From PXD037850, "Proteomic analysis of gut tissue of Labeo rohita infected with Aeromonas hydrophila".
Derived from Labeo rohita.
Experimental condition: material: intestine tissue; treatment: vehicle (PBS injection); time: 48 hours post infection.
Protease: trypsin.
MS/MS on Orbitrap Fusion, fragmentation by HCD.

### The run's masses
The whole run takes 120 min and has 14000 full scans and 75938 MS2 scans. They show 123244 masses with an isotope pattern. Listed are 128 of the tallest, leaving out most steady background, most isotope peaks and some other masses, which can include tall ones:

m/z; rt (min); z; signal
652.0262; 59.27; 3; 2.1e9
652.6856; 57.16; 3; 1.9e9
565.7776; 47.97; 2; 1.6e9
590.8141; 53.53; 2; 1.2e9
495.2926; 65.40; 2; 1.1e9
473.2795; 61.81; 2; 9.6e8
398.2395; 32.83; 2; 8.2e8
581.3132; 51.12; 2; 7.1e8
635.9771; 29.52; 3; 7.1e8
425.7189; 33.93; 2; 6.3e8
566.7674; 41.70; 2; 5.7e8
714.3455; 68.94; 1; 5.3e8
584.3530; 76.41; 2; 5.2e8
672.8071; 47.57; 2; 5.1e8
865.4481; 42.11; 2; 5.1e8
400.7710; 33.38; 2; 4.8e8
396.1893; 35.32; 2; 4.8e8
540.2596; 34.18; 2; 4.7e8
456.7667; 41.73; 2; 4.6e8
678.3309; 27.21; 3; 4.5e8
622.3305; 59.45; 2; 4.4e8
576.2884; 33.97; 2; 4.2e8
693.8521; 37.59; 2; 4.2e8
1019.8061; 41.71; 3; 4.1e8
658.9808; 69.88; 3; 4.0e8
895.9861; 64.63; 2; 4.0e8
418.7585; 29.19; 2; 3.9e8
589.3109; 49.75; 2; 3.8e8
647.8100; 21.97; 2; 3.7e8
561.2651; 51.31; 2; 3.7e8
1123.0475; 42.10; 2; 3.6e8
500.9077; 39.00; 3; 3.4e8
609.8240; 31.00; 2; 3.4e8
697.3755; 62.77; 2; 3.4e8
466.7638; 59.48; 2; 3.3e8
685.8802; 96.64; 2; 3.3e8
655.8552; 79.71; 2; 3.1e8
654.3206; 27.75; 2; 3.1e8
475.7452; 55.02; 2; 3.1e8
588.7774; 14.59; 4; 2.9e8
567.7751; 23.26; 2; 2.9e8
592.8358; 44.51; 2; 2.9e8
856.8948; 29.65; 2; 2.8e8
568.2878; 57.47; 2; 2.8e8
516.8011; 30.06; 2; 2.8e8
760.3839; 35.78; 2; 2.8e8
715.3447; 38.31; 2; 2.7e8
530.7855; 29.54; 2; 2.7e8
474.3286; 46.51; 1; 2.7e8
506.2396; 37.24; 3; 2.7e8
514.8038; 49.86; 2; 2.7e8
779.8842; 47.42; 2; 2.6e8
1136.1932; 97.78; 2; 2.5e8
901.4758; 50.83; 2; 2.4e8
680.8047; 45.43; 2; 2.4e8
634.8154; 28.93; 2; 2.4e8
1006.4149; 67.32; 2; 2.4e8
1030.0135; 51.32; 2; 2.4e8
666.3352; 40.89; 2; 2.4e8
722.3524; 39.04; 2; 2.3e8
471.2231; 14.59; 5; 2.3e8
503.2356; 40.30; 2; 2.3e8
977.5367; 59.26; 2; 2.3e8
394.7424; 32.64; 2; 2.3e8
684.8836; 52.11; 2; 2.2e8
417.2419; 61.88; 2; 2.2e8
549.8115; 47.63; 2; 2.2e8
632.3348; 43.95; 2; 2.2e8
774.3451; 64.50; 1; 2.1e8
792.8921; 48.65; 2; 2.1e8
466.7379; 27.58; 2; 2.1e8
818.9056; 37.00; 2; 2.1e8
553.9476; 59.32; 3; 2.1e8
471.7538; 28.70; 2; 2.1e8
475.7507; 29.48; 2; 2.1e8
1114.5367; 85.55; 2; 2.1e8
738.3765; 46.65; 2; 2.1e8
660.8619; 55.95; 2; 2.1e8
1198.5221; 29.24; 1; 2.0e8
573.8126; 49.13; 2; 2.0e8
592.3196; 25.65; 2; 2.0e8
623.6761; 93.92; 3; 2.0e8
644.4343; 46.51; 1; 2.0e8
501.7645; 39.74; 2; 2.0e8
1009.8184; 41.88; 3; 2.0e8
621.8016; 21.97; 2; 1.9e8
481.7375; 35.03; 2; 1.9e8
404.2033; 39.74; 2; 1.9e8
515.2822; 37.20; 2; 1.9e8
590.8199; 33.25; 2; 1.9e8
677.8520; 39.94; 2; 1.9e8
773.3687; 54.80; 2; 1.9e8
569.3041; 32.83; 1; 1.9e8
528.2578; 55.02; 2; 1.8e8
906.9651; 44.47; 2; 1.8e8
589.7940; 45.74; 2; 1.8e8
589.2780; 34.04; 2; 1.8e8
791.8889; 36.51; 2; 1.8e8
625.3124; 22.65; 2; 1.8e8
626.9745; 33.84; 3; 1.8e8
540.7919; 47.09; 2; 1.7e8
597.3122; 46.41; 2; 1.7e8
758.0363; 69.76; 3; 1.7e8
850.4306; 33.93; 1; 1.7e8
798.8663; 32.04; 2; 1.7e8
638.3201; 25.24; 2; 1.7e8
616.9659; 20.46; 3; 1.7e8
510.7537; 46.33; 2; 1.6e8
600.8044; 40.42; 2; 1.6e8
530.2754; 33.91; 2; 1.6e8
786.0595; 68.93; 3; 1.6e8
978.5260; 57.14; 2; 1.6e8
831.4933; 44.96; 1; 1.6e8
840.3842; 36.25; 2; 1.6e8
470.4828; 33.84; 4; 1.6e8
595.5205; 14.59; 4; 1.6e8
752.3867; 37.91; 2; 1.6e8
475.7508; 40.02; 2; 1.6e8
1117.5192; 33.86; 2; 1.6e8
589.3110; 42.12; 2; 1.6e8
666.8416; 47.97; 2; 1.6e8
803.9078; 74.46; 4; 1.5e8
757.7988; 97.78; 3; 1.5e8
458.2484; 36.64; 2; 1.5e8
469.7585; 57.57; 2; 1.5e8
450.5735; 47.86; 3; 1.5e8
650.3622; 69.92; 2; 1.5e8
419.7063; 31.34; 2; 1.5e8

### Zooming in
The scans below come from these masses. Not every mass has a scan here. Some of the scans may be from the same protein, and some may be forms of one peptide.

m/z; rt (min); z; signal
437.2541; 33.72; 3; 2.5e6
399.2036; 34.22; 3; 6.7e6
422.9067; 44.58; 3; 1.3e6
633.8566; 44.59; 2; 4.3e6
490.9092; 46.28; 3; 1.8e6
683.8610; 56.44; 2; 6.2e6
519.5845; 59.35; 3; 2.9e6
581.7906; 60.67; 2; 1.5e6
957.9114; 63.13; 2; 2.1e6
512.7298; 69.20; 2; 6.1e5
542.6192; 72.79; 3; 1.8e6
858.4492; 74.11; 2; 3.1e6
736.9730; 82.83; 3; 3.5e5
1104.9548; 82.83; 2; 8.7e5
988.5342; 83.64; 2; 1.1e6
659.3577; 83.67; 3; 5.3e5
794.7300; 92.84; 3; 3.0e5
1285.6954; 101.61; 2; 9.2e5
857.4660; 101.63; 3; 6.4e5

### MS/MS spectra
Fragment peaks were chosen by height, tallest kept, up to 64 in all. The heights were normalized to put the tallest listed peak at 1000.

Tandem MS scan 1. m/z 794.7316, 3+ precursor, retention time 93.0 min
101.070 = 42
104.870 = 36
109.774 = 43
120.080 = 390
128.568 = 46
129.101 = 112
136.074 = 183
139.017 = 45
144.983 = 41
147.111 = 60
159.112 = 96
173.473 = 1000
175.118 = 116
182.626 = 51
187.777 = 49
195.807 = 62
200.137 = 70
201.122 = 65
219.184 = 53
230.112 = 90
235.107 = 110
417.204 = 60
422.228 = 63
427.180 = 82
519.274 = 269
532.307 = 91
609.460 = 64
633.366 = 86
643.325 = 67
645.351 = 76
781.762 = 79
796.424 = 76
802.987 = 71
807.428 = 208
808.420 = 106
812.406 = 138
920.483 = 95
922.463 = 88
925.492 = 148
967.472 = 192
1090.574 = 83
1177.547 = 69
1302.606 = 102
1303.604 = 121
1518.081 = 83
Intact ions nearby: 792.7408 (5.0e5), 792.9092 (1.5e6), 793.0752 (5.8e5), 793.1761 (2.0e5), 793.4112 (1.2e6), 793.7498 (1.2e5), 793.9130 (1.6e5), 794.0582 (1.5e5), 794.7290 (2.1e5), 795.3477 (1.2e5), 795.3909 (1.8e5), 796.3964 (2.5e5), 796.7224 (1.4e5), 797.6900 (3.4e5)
Best match: KAPEADLSIFDDIGDYIPSTSK (90%)
Annotated peaks:
mz,ion
120.08,imm F
129.10,y1-H2O
136.07,imm Y
147.11,y1
200.14,b2
422.23,y4
519.27,y5
812.41,b8
925.49,b9
967.47,y9
1177.55,y11-H2O
1302.61,b12
1303.60,b12 M+1

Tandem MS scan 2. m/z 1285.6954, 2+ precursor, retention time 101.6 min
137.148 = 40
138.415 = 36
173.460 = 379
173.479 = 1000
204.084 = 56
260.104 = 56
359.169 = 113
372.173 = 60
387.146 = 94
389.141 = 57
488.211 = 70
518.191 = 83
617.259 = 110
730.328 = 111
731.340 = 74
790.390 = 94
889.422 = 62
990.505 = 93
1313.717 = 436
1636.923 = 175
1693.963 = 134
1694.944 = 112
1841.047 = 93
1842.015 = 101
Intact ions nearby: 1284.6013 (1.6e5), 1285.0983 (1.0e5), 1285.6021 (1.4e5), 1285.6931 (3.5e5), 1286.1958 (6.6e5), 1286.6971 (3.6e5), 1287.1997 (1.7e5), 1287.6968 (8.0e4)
Best match: VMQEEIFGPLLPILTVSGADEAIK (90%)
Annotated peaks:
mz,ion
359.17,b3
372.17,int(EEI)
387.15,int(QEE)
488.21,b4
518.19,int(MQEE)
617.26,b5
730.33,b6
790.39,y8
990.51,y10
1313.72,y13
1636.92,y16
1693.96,y17
1841.05,y18

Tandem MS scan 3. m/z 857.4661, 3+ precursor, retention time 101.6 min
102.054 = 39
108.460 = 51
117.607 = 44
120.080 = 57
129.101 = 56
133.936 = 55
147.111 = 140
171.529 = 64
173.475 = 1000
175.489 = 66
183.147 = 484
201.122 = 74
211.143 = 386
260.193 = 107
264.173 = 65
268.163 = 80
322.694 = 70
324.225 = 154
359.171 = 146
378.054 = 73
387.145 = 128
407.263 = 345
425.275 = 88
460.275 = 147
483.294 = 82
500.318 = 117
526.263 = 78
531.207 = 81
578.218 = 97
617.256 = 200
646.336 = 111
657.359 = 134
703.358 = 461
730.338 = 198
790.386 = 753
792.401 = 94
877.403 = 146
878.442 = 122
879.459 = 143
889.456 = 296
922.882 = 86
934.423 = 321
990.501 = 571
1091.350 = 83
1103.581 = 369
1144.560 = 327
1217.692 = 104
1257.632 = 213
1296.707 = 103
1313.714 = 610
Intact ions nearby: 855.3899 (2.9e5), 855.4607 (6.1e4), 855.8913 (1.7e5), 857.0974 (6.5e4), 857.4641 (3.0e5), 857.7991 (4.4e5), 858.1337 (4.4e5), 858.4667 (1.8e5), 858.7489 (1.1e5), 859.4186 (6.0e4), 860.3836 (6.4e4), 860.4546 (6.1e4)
The same neutral mass as scan 2, in a different charge state and at about the same time. Recurring here: scan 2's b3, b5, b6, y8, y10 and y13.
Best match: VMQEEIFGPLLPILTVSGADEAIK (99%)
Annotated peaks:
mz,ion
102.05,imm E
120.08,imm F
129.10,y1-H2O
147.11,y1
183.15,int(PL-CO)
201.12,int(TV)
211.14,int(PL)
260.19,y2
268.16,int(GPL)
324.23,int(PLL)
359.17,b3
387.15,int(QEE)
460.28,y4
617.26,b5
646.34,y6
657.36,y13++
703.36,y7
730.34,b6
790.39,y8
877.40,b7
889.46,y9
934.42,b8
990.50,y10
1103.58,y11
1144.56,b10
1257.63,b11
1296.71,y13-NH3
1313.71,y13

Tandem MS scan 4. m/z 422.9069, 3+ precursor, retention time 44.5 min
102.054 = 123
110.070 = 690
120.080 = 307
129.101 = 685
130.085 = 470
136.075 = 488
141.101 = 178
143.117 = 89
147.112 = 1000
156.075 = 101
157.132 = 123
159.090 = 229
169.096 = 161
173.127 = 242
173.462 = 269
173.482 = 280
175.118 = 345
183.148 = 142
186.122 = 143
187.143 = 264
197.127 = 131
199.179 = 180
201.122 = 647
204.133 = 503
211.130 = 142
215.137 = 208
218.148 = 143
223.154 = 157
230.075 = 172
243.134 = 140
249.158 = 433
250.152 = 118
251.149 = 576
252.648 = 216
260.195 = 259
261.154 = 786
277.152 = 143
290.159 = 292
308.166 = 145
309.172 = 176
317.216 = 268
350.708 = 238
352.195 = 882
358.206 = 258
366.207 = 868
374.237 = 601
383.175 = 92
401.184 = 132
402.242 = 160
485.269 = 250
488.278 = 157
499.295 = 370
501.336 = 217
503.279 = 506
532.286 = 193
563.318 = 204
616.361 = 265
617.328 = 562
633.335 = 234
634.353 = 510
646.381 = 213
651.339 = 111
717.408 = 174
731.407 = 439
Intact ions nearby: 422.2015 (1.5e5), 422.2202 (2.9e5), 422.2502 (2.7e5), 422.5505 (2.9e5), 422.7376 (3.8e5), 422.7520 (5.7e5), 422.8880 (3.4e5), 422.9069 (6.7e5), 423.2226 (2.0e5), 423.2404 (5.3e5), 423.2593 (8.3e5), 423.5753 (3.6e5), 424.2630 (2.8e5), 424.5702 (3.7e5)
Best match: HLTPTTLELGGK (99%)
Annotated peaks:
mz,ion
102.05,imm E
110.07,imm H
129.10,y1-H2O
130.09,y1-NH3
147.11,y1
186.12,y2-H2O
204.13,y2
223.15,a2
243.13,y5-H2O++
251.15,b2
261.15,y3
352.20,b3
374.24,y4
485.27,y5-H2O
503.28,y5
532.29,b10++
616.36,y6
633.34,b6-H2O
651.34,b6
717.41,y7

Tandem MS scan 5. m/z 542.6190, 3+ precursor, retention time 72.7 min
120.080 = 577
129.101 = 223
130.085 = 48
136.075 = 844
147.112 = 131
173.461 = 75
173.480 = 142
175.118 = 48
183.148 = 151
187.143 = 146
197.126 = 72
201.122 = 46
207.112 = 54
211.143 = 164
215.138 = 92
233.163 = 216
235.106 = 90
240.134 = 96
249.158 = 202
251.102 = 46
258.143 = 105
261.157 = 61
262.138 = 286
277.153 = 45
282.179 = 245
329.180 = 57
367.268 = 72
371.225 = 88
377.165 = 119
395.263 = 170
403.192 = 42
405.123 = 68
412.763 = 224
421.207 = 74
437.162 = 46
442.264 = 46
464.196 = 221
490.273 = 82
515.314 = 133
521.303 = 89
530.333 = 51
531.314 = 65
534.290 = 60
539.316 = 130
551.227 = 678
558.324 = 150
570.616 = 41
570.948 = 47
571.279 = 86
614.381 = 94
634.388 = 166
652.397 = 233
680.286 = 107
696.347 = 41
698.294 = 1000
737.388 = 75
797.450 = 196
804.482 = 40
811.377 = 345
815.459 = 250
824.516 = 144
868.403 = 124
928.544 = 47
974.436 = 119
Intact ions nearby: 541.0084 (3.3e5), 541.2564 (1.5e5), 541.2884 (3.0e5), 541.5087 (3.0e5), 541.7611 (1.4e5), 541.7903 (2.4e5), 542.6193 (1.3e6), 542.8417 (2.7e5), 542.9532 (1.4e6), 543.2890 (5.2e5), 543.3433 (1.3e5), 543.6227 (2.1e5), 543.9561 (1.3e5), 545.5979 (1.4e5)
Best match: EKPLALYIFSSDDK (99%)
Annotated peaks:
mz,ion
120.08,imm F
129.10,y1-H2O
130.09,y1-NH3
136.08,imm Y
147.11,y1
183.15,int(PL-CO)
207.11,int(FS-CO)
211.14,int(PL)
235.11,int(FS)
240.13,b2-H2O
249.16,int(LY-CO)
258.14,b2
261.16,b5-H2O++
262.14,y2
277.15,int(LY)
282.18,int(PLA)
377.17,y3
395.26,int(PLAL)
405.12,int(SSDD)
437.16,int(FSSD)
464.20,y4
521.30,b5-H2O
539.32,b5
551.23,y5
558.32,int(PLALY)
634.39,b6-H2O
652.40,b6
680.29,y6-H2O
698.29,y6
797.45,b7-H2O
811.38,y7
815.46,b7
928.54,b8
974.44,y8

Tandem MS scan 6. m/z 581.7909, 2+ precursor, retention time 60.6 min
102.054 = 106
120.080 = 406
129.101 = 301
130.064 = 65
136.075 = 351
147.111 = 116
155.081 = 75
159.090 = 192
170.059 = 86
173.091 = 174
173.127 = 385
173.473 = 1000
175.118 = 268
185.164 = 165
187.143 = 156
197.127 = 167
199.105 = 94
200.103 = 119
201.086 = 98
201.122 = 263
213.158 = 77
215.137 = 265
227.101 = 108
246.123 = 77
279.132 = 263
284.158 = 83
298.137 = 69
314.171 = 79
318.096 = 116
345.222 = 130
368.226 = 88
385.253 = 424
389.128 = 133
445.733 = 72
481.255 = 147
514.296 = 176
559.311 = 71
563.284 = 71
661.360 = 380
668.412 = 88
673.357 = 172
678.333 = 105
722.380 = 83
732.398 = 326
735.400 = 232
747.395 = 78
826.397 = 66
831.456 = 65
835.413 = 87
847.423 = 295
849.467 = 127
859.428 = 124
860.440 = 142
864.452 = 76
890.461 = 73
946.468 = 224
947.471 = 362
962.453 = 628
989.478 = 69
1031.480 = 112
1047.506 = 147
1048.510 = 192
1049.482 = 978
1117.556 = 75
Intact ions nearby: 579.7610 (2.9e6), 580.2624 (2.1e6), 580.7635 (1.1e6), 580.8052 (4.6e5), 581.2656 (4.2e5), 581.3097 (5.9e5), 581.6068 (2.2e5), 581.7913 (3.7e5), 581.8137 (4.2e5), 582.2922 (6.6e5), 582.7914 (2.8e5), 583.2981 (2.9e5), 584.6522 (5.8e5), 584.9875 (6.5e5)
Best match: ISDDAFEPLR (99%)
Annotated peaks:
mz,ion
102.05,imm E
120.08,imm F
173.13,a2
175.12,y1
201.12,b2
298.14,b3-H2O
368.23,y3-NH3
385.25,y3
389.13,int(SDDA)
514.30,y4
661.36,y5
732.40,y6
847.42,y7
962.45,y8
1031.48,y9-H2O
1049.48,y9

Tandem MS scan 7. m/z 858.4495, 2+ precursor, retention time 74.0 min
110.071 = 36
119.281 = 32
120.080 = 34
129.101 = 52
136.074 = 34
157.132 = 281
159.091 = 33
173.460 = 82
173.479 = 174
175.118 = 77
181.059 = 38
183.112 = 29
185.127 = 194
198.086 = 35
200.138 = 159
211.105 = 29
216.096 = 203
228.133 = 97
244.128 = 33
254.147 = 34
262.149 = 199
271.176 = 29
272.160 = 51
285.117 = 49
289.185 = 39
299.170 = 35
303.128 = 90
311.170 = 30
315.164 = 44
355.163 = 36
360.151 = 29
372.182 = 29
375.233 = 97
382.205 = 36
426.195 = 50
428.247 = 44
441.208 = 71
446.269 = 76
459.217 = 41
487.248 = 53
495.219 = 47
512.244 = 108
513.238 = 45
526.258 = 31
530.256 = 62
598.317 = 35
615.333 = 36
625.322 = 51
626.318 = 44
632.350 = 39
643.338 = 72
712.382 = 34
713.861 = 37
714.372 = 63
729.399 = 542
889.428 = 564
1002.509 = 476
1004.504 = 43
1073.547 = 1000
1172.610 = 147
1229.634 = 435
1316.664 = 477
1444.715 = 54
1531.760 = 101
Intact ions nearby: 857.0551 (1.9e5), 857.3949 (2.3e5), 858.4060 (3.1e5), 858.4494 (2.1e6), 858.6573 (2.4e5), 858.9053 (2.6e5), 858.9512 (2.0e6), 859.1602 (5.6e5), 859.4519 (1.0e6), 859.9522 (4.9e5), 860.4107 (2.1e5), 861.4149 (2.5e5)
Best match: AISQSGVALC(cam)PWAISR (99%)
Annotated peaks:
mz,ion
157.13,a2
159.09,imm W
175.12,y1
185.13,b2
198.09,int(SQ-H2O)
216.10,int(SQ)
228.13,int(GVA)
244.13,int(SGV)
254.15,b3-H2O
262.15,y2
272.16,b3
285.12,int(SQS-H2O)
303.13,int(SQS)
315.16,int(SGVA)
360.15,int(SQSG)
375.23,y3
382.21,b4-H2O
446.27,y4
487.25,b5
526.26,b6-H2O
625.32,b7-H2O
632.35,y5
643.34,b7
713.86,y13-H2O++
714.37,b8
729.40,y6
889.43,y7
1002.51,y8
1073.55,y9
1172.61,y10
1229.63,y11
1316.66,y12
1444.72,y13
1531.76,y14

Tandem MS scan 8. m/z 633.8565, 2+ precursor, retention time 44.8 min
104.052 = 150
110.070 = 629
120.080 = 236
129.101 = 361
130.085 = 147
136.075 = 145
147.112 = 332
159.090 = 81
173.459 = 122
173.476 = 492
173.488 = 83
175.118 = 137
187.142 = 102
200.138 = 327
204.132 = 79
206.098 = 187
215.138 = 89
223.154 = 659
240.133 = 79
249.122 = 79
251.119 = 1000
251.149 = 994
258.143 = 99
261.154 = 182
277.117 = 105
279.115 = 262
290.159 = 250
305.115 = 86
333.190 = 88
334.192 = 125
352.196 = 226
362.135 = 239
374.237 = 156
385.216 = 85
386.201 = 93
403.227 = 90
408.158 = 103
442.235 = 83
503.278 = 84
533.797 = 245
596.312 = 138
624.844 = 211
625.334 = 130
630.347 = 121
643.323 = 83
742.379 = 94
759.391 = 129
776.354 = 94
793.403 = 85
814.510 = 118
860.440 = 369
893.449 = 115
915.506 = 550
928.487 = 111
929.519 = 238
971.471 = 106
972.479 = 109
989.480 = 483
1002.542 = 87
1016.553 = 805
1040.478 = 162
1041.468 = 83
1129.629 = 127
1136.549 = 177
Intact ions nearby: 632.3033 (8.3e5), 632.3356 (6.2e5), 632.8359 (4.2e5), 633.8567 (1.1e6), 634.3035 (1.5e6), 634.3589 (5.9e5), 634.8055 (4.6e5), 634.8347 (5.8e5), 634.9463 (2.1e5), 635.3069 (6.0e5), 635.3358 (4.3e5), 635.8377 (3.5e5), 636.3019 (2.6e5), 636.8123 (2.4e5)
Same neutral mass as scan 4, in a different charge state and at about the same time. Recurring here: that scan's b2, b3, y1, y2, y3, y4 and y5.
Best match: HLTPTTLELGGK (99%)
Annotated peaks:
mz,ion
110.07,imm H
129.10,y1-H2O
130.09,y1-NH3
147.11,y1
204.13,y2
223.15,a2
251.15,b2
261.15,y3
352.20,b3
374.24,y4
503.28,y5
624.84,parent-H2O++
625.33,parent-NH3++
915.51,y9
1016.55,y10
1129.63,y11
Likely also present: MFETENLQQK, charge 2, m/z 634.30; its peaks: b2 279.12, y3 403.23, b3 408.16, y6 759.39, y7 860.44, y8 989.48, y9 1136.55

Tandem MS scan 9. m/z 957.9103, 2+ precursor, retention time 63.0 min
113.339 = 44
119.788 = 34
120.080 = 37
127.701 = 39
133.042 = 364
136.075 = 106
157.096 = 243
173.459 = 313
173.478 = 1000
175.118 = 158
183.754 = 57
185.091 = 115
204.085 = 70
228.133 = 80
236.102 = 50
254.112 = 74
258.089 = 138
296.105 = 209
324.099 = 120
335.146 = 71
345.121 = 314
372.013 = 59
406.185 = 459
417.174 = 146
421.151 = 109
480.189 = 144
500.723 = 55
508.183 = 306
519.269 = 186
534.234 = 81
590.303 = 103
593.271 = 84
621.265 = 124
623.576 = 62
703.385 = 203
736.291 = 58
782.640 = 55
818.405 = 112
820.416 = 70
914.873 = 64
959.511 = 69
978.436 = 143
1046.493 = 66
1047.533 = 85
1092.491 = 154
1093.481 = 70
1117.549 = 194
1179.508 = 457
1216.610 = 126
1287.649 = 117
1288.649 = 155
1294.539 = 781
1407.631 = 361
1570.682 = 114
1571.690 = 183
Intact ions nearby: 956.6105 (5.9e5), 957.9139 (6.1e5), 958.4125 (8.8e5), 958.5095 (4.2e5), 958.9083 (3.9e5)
Best match: SPC(cam)YIDSNC(cam)DLAIAC(cam)R (99%)
Annotated peaks:
mz,ion
133.04,imm C(cam)
136.08,imm Y
157.10,a2
175.12,y1
185.09,b2
258.09,int(PC(cam))
296.11,int(C(cam)Y-CO)
324.10,int(C(cam)Y)
335.15,y2
345.12,b3
406.19,y3
421.15,int(PC(cam)Y)
480.19,a4
508.18,b4
519.27,y4
534.23,int(PC(cam)YI)
590.30,y5
593.27,a5
621.27,b5
703.39,y6
736.29,b6
818.41,y7
978.44,y8
1092.49,y9
1179.51,y10
1294.54,y11
1407.63,y12
1570.68,y13
1571.69,y13 M+1

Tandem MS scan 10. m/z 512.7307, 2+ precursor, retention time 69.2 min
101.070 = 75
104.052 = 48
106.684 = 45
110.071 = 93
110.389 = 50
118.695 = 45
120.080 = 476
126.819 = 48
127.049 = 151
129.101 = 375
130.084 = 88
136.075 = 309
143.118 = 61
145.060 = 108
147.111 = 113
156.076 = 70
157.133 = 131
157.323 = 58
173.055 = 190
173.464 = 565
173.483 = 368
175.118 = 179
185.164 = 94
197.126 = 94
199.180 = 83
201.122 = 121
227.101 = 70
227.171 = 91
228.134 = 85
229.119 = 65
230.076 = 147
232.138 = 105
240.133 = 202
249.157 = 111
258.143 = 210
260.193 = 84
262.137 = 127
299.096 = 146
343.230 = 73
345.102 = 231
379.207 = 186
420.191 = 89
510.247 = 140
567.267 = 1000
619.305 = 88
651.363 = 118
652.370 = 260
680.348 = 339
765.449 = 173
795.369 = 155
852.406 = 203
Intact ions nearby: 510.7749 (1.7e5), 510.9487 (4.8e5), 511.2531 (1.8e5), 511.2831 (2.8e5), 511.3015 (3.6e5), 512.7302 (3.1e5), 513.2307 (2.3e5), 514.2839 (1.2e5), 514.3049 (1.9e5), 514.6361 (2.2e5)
Best match: N(deam)GGDLGMFGR (98%)
Annotated peaks:
mz,ion
104.05,imm M
120.08,imm F
145.06,a2
173.06,b2
175.12,y1
230.08,b3
232.14,y2
345.10,b4
379.21,y3
510.25,y4
567.27,y5
680.35,y6
795.37,y7
852.41,y8

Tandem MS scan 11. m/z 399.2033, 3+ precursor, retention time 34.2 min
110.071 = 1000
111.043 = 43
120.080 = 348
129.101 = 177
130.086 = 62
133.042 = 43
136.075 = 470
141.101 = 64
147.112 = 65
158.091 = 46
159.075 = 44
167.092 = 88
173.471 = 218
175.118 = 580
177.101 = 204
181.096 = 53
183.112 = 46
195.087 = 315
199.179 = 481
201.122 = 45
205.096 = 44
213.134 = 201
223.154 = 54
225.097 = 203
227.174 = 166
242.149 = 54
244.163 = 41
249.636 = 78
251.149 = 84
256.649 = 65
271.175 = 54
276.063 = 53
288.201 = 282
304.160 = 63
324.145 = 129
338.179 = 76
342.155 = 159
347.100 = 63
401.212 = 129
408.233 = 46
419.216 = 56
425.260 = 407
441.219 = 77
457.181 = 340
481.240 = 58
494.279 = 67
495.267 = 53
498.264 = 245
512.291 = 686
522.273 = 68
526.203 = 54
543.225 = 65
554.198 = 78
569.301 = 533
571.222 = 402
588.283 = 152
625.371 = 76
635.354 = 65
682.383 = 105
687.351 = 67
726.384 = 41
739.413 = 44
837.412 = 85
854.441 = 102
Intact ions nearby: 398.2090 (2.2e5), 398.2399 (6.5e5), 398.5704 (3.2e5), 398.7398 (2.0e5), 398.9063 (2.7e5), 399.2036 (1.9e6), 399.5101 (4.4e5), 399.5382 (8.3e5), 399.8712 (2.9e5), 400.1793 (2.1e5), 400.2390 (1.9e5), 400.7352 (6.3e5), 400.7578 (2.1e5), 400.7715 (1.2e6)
Best match: HGFDNLSHLR (99%)
Annotated peaks:
mz,ion
110.07,imm H
120.08,imm F
158.09,y1-NH3
167.09,a2
175.12,y1
177.10,int(GF-CO)
183.11,int(LS-H2O)
195.09,b2
201.12,int(LS)
205.10,int(GF)
213.13,y3++
223.15,int(HL-CO)
225.10,int(SH)
251.15,int(HL)
256.65,y4++
271.18,y2-NH3
288.20,y2
324.15,b3-H2O
338.18,int(LSH)
342.16,b3
408.23,y3-NH3
419.22,y7-NH3++
425.26,y3
457.18,b4
494.28,y4-H2O
495.27,y4-NH3
512.29,y4
543.23,a5
554.20,b5-NH3
571.22,b5
625.37,y5
739.41,y6
837.41,y7-NH3
854.44,y7

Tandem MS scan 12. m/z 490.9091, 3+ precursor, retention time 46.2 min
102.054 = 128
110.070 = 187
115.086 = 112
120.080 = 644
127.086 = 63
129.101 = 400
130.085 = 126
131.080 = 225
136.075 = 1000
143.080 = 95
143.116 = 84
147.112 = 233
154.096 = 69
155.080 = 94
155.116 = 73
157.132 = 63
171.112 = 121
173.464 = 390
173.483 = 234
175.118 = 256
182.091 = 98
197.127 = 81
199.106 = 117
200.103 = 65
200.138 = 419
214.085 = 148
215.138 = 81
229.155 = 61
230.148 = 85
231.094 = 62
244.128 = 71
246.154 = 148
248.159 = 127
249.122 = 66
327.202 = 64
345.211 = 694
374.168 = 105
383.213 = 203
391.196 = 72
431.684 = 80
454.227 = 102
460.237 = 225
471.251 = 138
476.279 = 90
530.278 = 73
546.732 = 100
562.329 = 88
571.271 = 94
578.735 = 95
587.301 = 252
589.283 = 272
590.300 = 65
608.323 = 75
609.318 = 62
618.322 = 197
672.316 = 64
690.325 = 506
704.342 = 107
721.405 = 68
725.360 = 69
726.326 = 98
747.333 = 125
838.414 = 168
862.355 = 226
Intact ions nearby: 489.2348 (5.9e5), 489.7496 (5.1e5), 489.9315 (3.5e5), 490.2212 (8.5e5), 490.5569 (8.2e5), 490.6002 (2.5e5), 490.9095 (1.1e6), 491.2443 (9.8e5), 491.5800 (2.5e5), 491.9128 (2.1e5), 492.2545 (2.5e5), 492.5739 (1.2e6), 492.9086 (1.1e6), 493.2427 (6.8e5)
Best match: NIKDFYTEDPTK (99%)
Annotated peaks:
mz,ion
102.05,imm E
120.08,imm F
129.10,y1-H2O
130.09,y1-NH3
136.08,imm Y
147.11,y1
171.11,int(PT-CO)
199.11,int(PT)
200.14,a2
230.15,y2-H2O
244.13,int(KD)
248.16,y2
327.20,y3-H2O
345.21,y3
391.20,b6++
454.23,b4-NH3
460.24,y4
471.25,b4
571.27,y5-H2O
589.28,y5
618.32,b5
672.32,y6-H2O
690.33,y6
Likely also present: QAIFM(ox)DC(cam)GFHAR, charge 3, m/z 490.22; its peaks: y1 175.12, b2 200.10, y2 246.15, y3 383.21, y4 530.28, y5 587.30, y6 747.33, y7 862.36

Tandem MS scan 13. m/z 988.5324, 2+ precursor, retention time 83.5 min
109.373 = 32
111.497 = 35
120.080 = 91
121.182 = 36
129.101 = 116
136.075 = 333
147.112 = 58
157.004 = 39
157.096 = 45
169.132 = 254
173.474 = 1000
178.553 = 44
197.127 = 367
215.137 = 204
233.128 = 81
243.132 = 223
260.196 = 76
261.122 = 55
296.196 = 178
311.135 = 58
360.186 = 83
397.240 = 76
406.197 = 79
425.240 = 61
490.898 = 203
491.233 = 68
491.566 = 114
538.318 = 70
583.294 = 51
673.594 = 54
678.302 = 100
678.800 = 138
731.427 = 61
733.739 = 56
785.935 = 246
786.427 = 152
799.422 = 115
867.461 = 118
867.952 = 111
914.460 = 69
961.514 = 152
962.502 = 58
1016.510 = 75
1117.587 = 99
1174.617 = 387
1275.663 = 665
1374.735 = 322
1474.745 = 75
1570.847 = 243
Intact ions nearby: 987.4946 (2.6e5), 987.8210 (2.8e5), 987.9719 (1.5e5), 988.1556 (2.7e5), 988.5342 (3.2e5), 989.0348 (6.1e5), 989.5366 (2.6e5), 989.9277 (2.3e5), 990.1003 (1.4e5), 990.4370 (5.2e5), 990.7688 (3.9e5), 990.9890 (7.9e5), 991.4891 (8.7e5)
Best match: ELYPVVTGGVTETQELLK (99%)
Annotated peaks:
mz,ion
129.10,y1-H2O
136.08,imm Y
147.11,y1
157.10,int(GV)
169.13,int(PV-CO)
197.13,int(PV)
215.14,a2
233.13,int(YP-CO)
243.13,b2
260.20,y2
261.12,int(YP)
296.20,int(PVV)
397.24,int(PVVT)
406.20,b3
731.43,y6
785.94,y15++
867.46,y16++
961.51,y8
1117.59,y10
1174.62,y11
1275.66,y12
1374.74,y13
1474.75,b14
1570.85,y15

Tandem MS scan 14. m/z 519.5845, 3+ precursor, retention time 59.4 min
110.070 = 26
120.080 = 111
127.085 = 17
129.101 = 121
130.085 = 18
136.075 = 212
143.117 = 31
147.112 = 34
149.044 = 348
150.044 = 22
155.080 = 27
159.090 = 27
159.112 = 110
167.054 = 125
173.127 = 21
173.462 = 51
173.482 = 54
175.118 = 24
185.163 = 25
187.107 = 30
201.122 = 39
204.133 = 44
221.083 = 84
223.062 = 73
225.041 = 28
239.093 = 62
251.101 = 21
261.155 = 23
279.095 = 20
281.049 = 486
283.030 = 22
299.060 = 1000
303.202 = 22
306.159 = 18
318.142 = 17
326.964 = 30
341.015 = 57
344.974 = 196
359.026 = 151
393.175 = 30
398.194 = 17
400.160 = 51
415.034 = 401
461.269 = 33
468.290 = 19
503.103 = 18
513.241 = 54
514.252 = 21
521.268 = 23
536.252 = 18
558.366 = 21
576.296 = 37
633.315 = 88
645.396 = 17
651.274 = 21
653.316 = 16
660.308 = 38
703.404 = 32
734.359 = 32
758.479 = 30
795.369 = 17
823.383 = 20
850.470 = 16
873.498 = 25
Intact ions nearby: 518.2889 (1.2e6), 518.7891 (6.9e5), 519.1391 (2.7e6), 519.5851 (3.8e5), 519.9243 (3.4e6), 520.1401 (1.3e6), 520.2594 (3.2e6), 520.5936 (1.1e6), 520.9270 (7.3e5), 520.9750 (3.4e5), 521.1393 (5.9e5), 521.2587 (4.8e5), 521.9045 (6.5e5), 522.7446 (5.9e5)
Best match: FDHIFYTGN(deam)GTVGK (99%)
Annotated peaks:
mz,ion
110.07,imm H
120.08,imm F
129.10,y1-H2O
130.09,y1-NH3
136.08,imm Y
147.11,y1
187.11,y2-NH3
204.13,y2
303.20,y3
400.16,b3
461.27,y5
513.24,b4
576.30,y6
633.32,y7
660.31,b5
734.36,y8
823.38,b6

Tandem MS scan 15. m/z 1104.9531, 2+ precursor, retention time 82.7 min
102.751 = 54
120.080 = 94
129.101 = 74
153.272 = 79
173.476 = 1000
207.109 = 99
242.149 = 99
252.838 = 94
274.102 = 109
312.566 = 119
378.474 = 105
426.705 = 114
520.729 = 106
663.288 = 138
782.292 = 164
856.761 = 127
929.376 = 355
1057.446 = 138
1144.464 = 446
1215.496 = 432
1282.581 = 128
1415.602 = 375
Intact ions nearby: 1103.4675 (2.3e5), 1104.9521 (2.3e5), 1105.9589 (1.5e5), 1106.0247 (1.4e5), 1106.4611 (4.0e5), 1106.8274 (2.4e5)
Best match: SGEEDFESLASQFSDC(cam)SSAR (90%)
Annotated peaks:
mz,ion
120.08,imm F
274.10,b3
929.38,y8
1057.45,y9
1144.46,y10
1215.50,y11
1415.60,y13

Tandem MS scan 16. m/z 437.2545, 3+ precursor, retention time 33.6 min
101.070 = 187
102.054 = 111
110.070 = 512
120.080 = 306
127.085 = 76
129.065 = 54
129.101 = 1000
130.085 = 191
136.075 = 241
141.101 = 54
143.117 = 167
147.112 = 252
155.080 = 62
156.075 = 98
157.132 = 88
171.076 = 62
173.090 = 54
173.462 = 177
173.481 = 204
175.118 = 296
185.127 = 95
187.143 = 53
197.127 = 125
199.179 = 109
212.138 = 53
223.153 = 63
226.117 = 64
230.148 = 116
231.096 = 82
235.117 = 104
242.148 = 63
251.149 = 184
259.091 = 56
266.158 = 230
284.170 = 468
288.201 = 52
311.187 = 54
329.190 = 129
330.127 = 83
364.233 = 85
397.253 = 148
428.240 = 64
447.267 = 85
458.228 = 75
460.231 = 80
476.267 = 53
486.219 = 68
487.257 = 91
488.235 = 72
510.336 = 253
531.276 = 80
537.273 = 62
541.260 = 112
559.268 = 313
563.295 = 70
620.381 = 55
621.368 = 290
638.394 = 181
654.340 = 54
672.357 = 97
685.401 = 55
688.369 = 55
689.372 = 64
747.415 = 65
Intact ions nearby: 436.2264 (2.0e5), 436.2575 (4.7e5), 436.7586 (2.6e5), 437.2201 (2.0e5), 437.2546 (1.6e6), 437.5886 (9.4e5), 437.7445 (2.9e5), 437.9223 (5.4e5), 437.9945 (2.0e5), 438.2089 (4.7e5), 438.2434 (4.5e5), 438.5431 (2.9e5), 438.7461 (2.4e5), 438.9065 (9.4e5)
Best match: TKEEALQLIHK (99%)
Annotated peaks:
mz,ion
101.07,imm Q
102.05,imm E
110.07,imm H
129.10,y1-H2O
130.09,y1-NH3
147.11,y1
212.14,b2-H2O
230.15,b2
266.16,y2-H2O
284.17,y2
311.19,y5-NH3++
330.13,int(EEA)
364.23,int(LIH)
397.25,y3
488.24,b4
510.34,y4
531.28,a5
541.26,b5-H2O
559.27,b5
621.37,y5-NH3
638.39,y5
654.34,b6-H2O
672.36,b6

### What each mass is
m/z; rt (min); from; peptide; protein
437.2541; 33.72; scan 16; TKEEALQLIHK; Peptidyl-prolyl cis-trans isomerase (A0A498NLG8)
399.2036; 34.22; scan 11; HGFDNLSHLR; Aldehyde dehydrogenase family 3 member A2 (A0A498MB36)
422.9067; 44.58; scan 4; HLTPTTLELGGK; Aldehyde dehydrogenase family 3 member A2 (A0A498MB36)
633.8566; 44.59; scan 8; HLTPTTLELGGK; Aldehyde dehydrogenase family 3 member A2 (A0A498MB36)
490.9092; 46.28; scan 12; NIKDFYTEDPTK; Aldehyde dehydrogenase family 3 member A2 (A0A498MB36)
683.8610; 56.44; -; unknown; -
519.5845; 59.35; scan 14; FDHIFYTGN(deam)GTVGK; Aldehyde dehydrogenase family 3 member A2 (A0A498MB36)
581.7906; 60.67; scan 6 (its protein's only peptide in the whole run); ISDDAFEPLR; Elongin-B (A0A498NMN1) (rests on one peptide)
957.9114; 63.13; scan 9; SPC(cam)YIDSNC(cam)DLAIAC(cam)R; Aldehyde dehydrogenase family 3 member A2 (A0A498MB36)
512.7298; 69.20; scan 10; N(deam)GGDLGMFGR; Peptidyl-prolyl cis-trans isomerase (A0A498NLG8)
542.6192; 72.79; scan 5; EKPLALYIFSSDDK; Aldehyde dehydrogenase family 3 member A2 (A0A498MB36)
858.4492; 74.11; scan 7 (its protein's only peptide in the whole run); AISQSGVALC(cam)PWAISR; Carboxylic ester hydrolase (A0A498LM16) (rests on one peptide)
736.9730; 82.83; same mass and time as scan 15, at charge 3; SGEEDFESLASQFSDC(cam)SSAR; Peptidyl-prolyl cis-trans isomerase (A0A498NLG8)
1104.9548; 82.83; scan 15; SGEEDFESLASQFSDC(cam)SSAR; Peptidyl-prolyl cis-trans isomerase (A0A498NLG8)
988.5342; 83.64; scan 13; ELYPVVTGGVTETQELLK; Aldehyde dehydrogenase family 3 member A2 (A0A498MB36)
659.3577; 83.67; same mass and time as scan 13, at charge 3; ELYPVVTGGVTETQELLK; Aldehyde dehydrogenase family 3 member A2 (A0A498MB36)
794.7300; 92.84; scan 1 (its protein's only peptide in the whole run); KAPEADLSIFDDIGDYIPSTSK; Protein Red (A0ABQ8LJW3) (rests on one peptide)
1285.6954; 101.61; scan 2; VMQEEIFGPLLPILTVSGADEAIK; Aldehyde dehydrogenase family 3 member A2 (A0A498MB36)
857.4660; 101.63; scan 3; VMQEEIFGPLLPILTVSGADEAIK; Aldehyde dehydrogenase family 3 member A2 (A0A498MB36)

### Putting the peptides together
- Scans 2, 3, 4, 5, 8, 9, 11, 12, 13 and 14: 8 peptides of Aldehyde dehydrogenase family 3 member A2 (ROHU_028626, A0A498MB36). These scans cover residues 150-167, 170-183, 192-219, 256-267, 319-342, 348-361 and 406-415 of its 927 residues.
- Scans 10, 15 and 16: 3 peptides of Peptidyl-prolyl cis-trans isomerase (ROHU_016070, A0A498NLG8). These scans cover residues 117-127 and 134-163 of its 199 residues.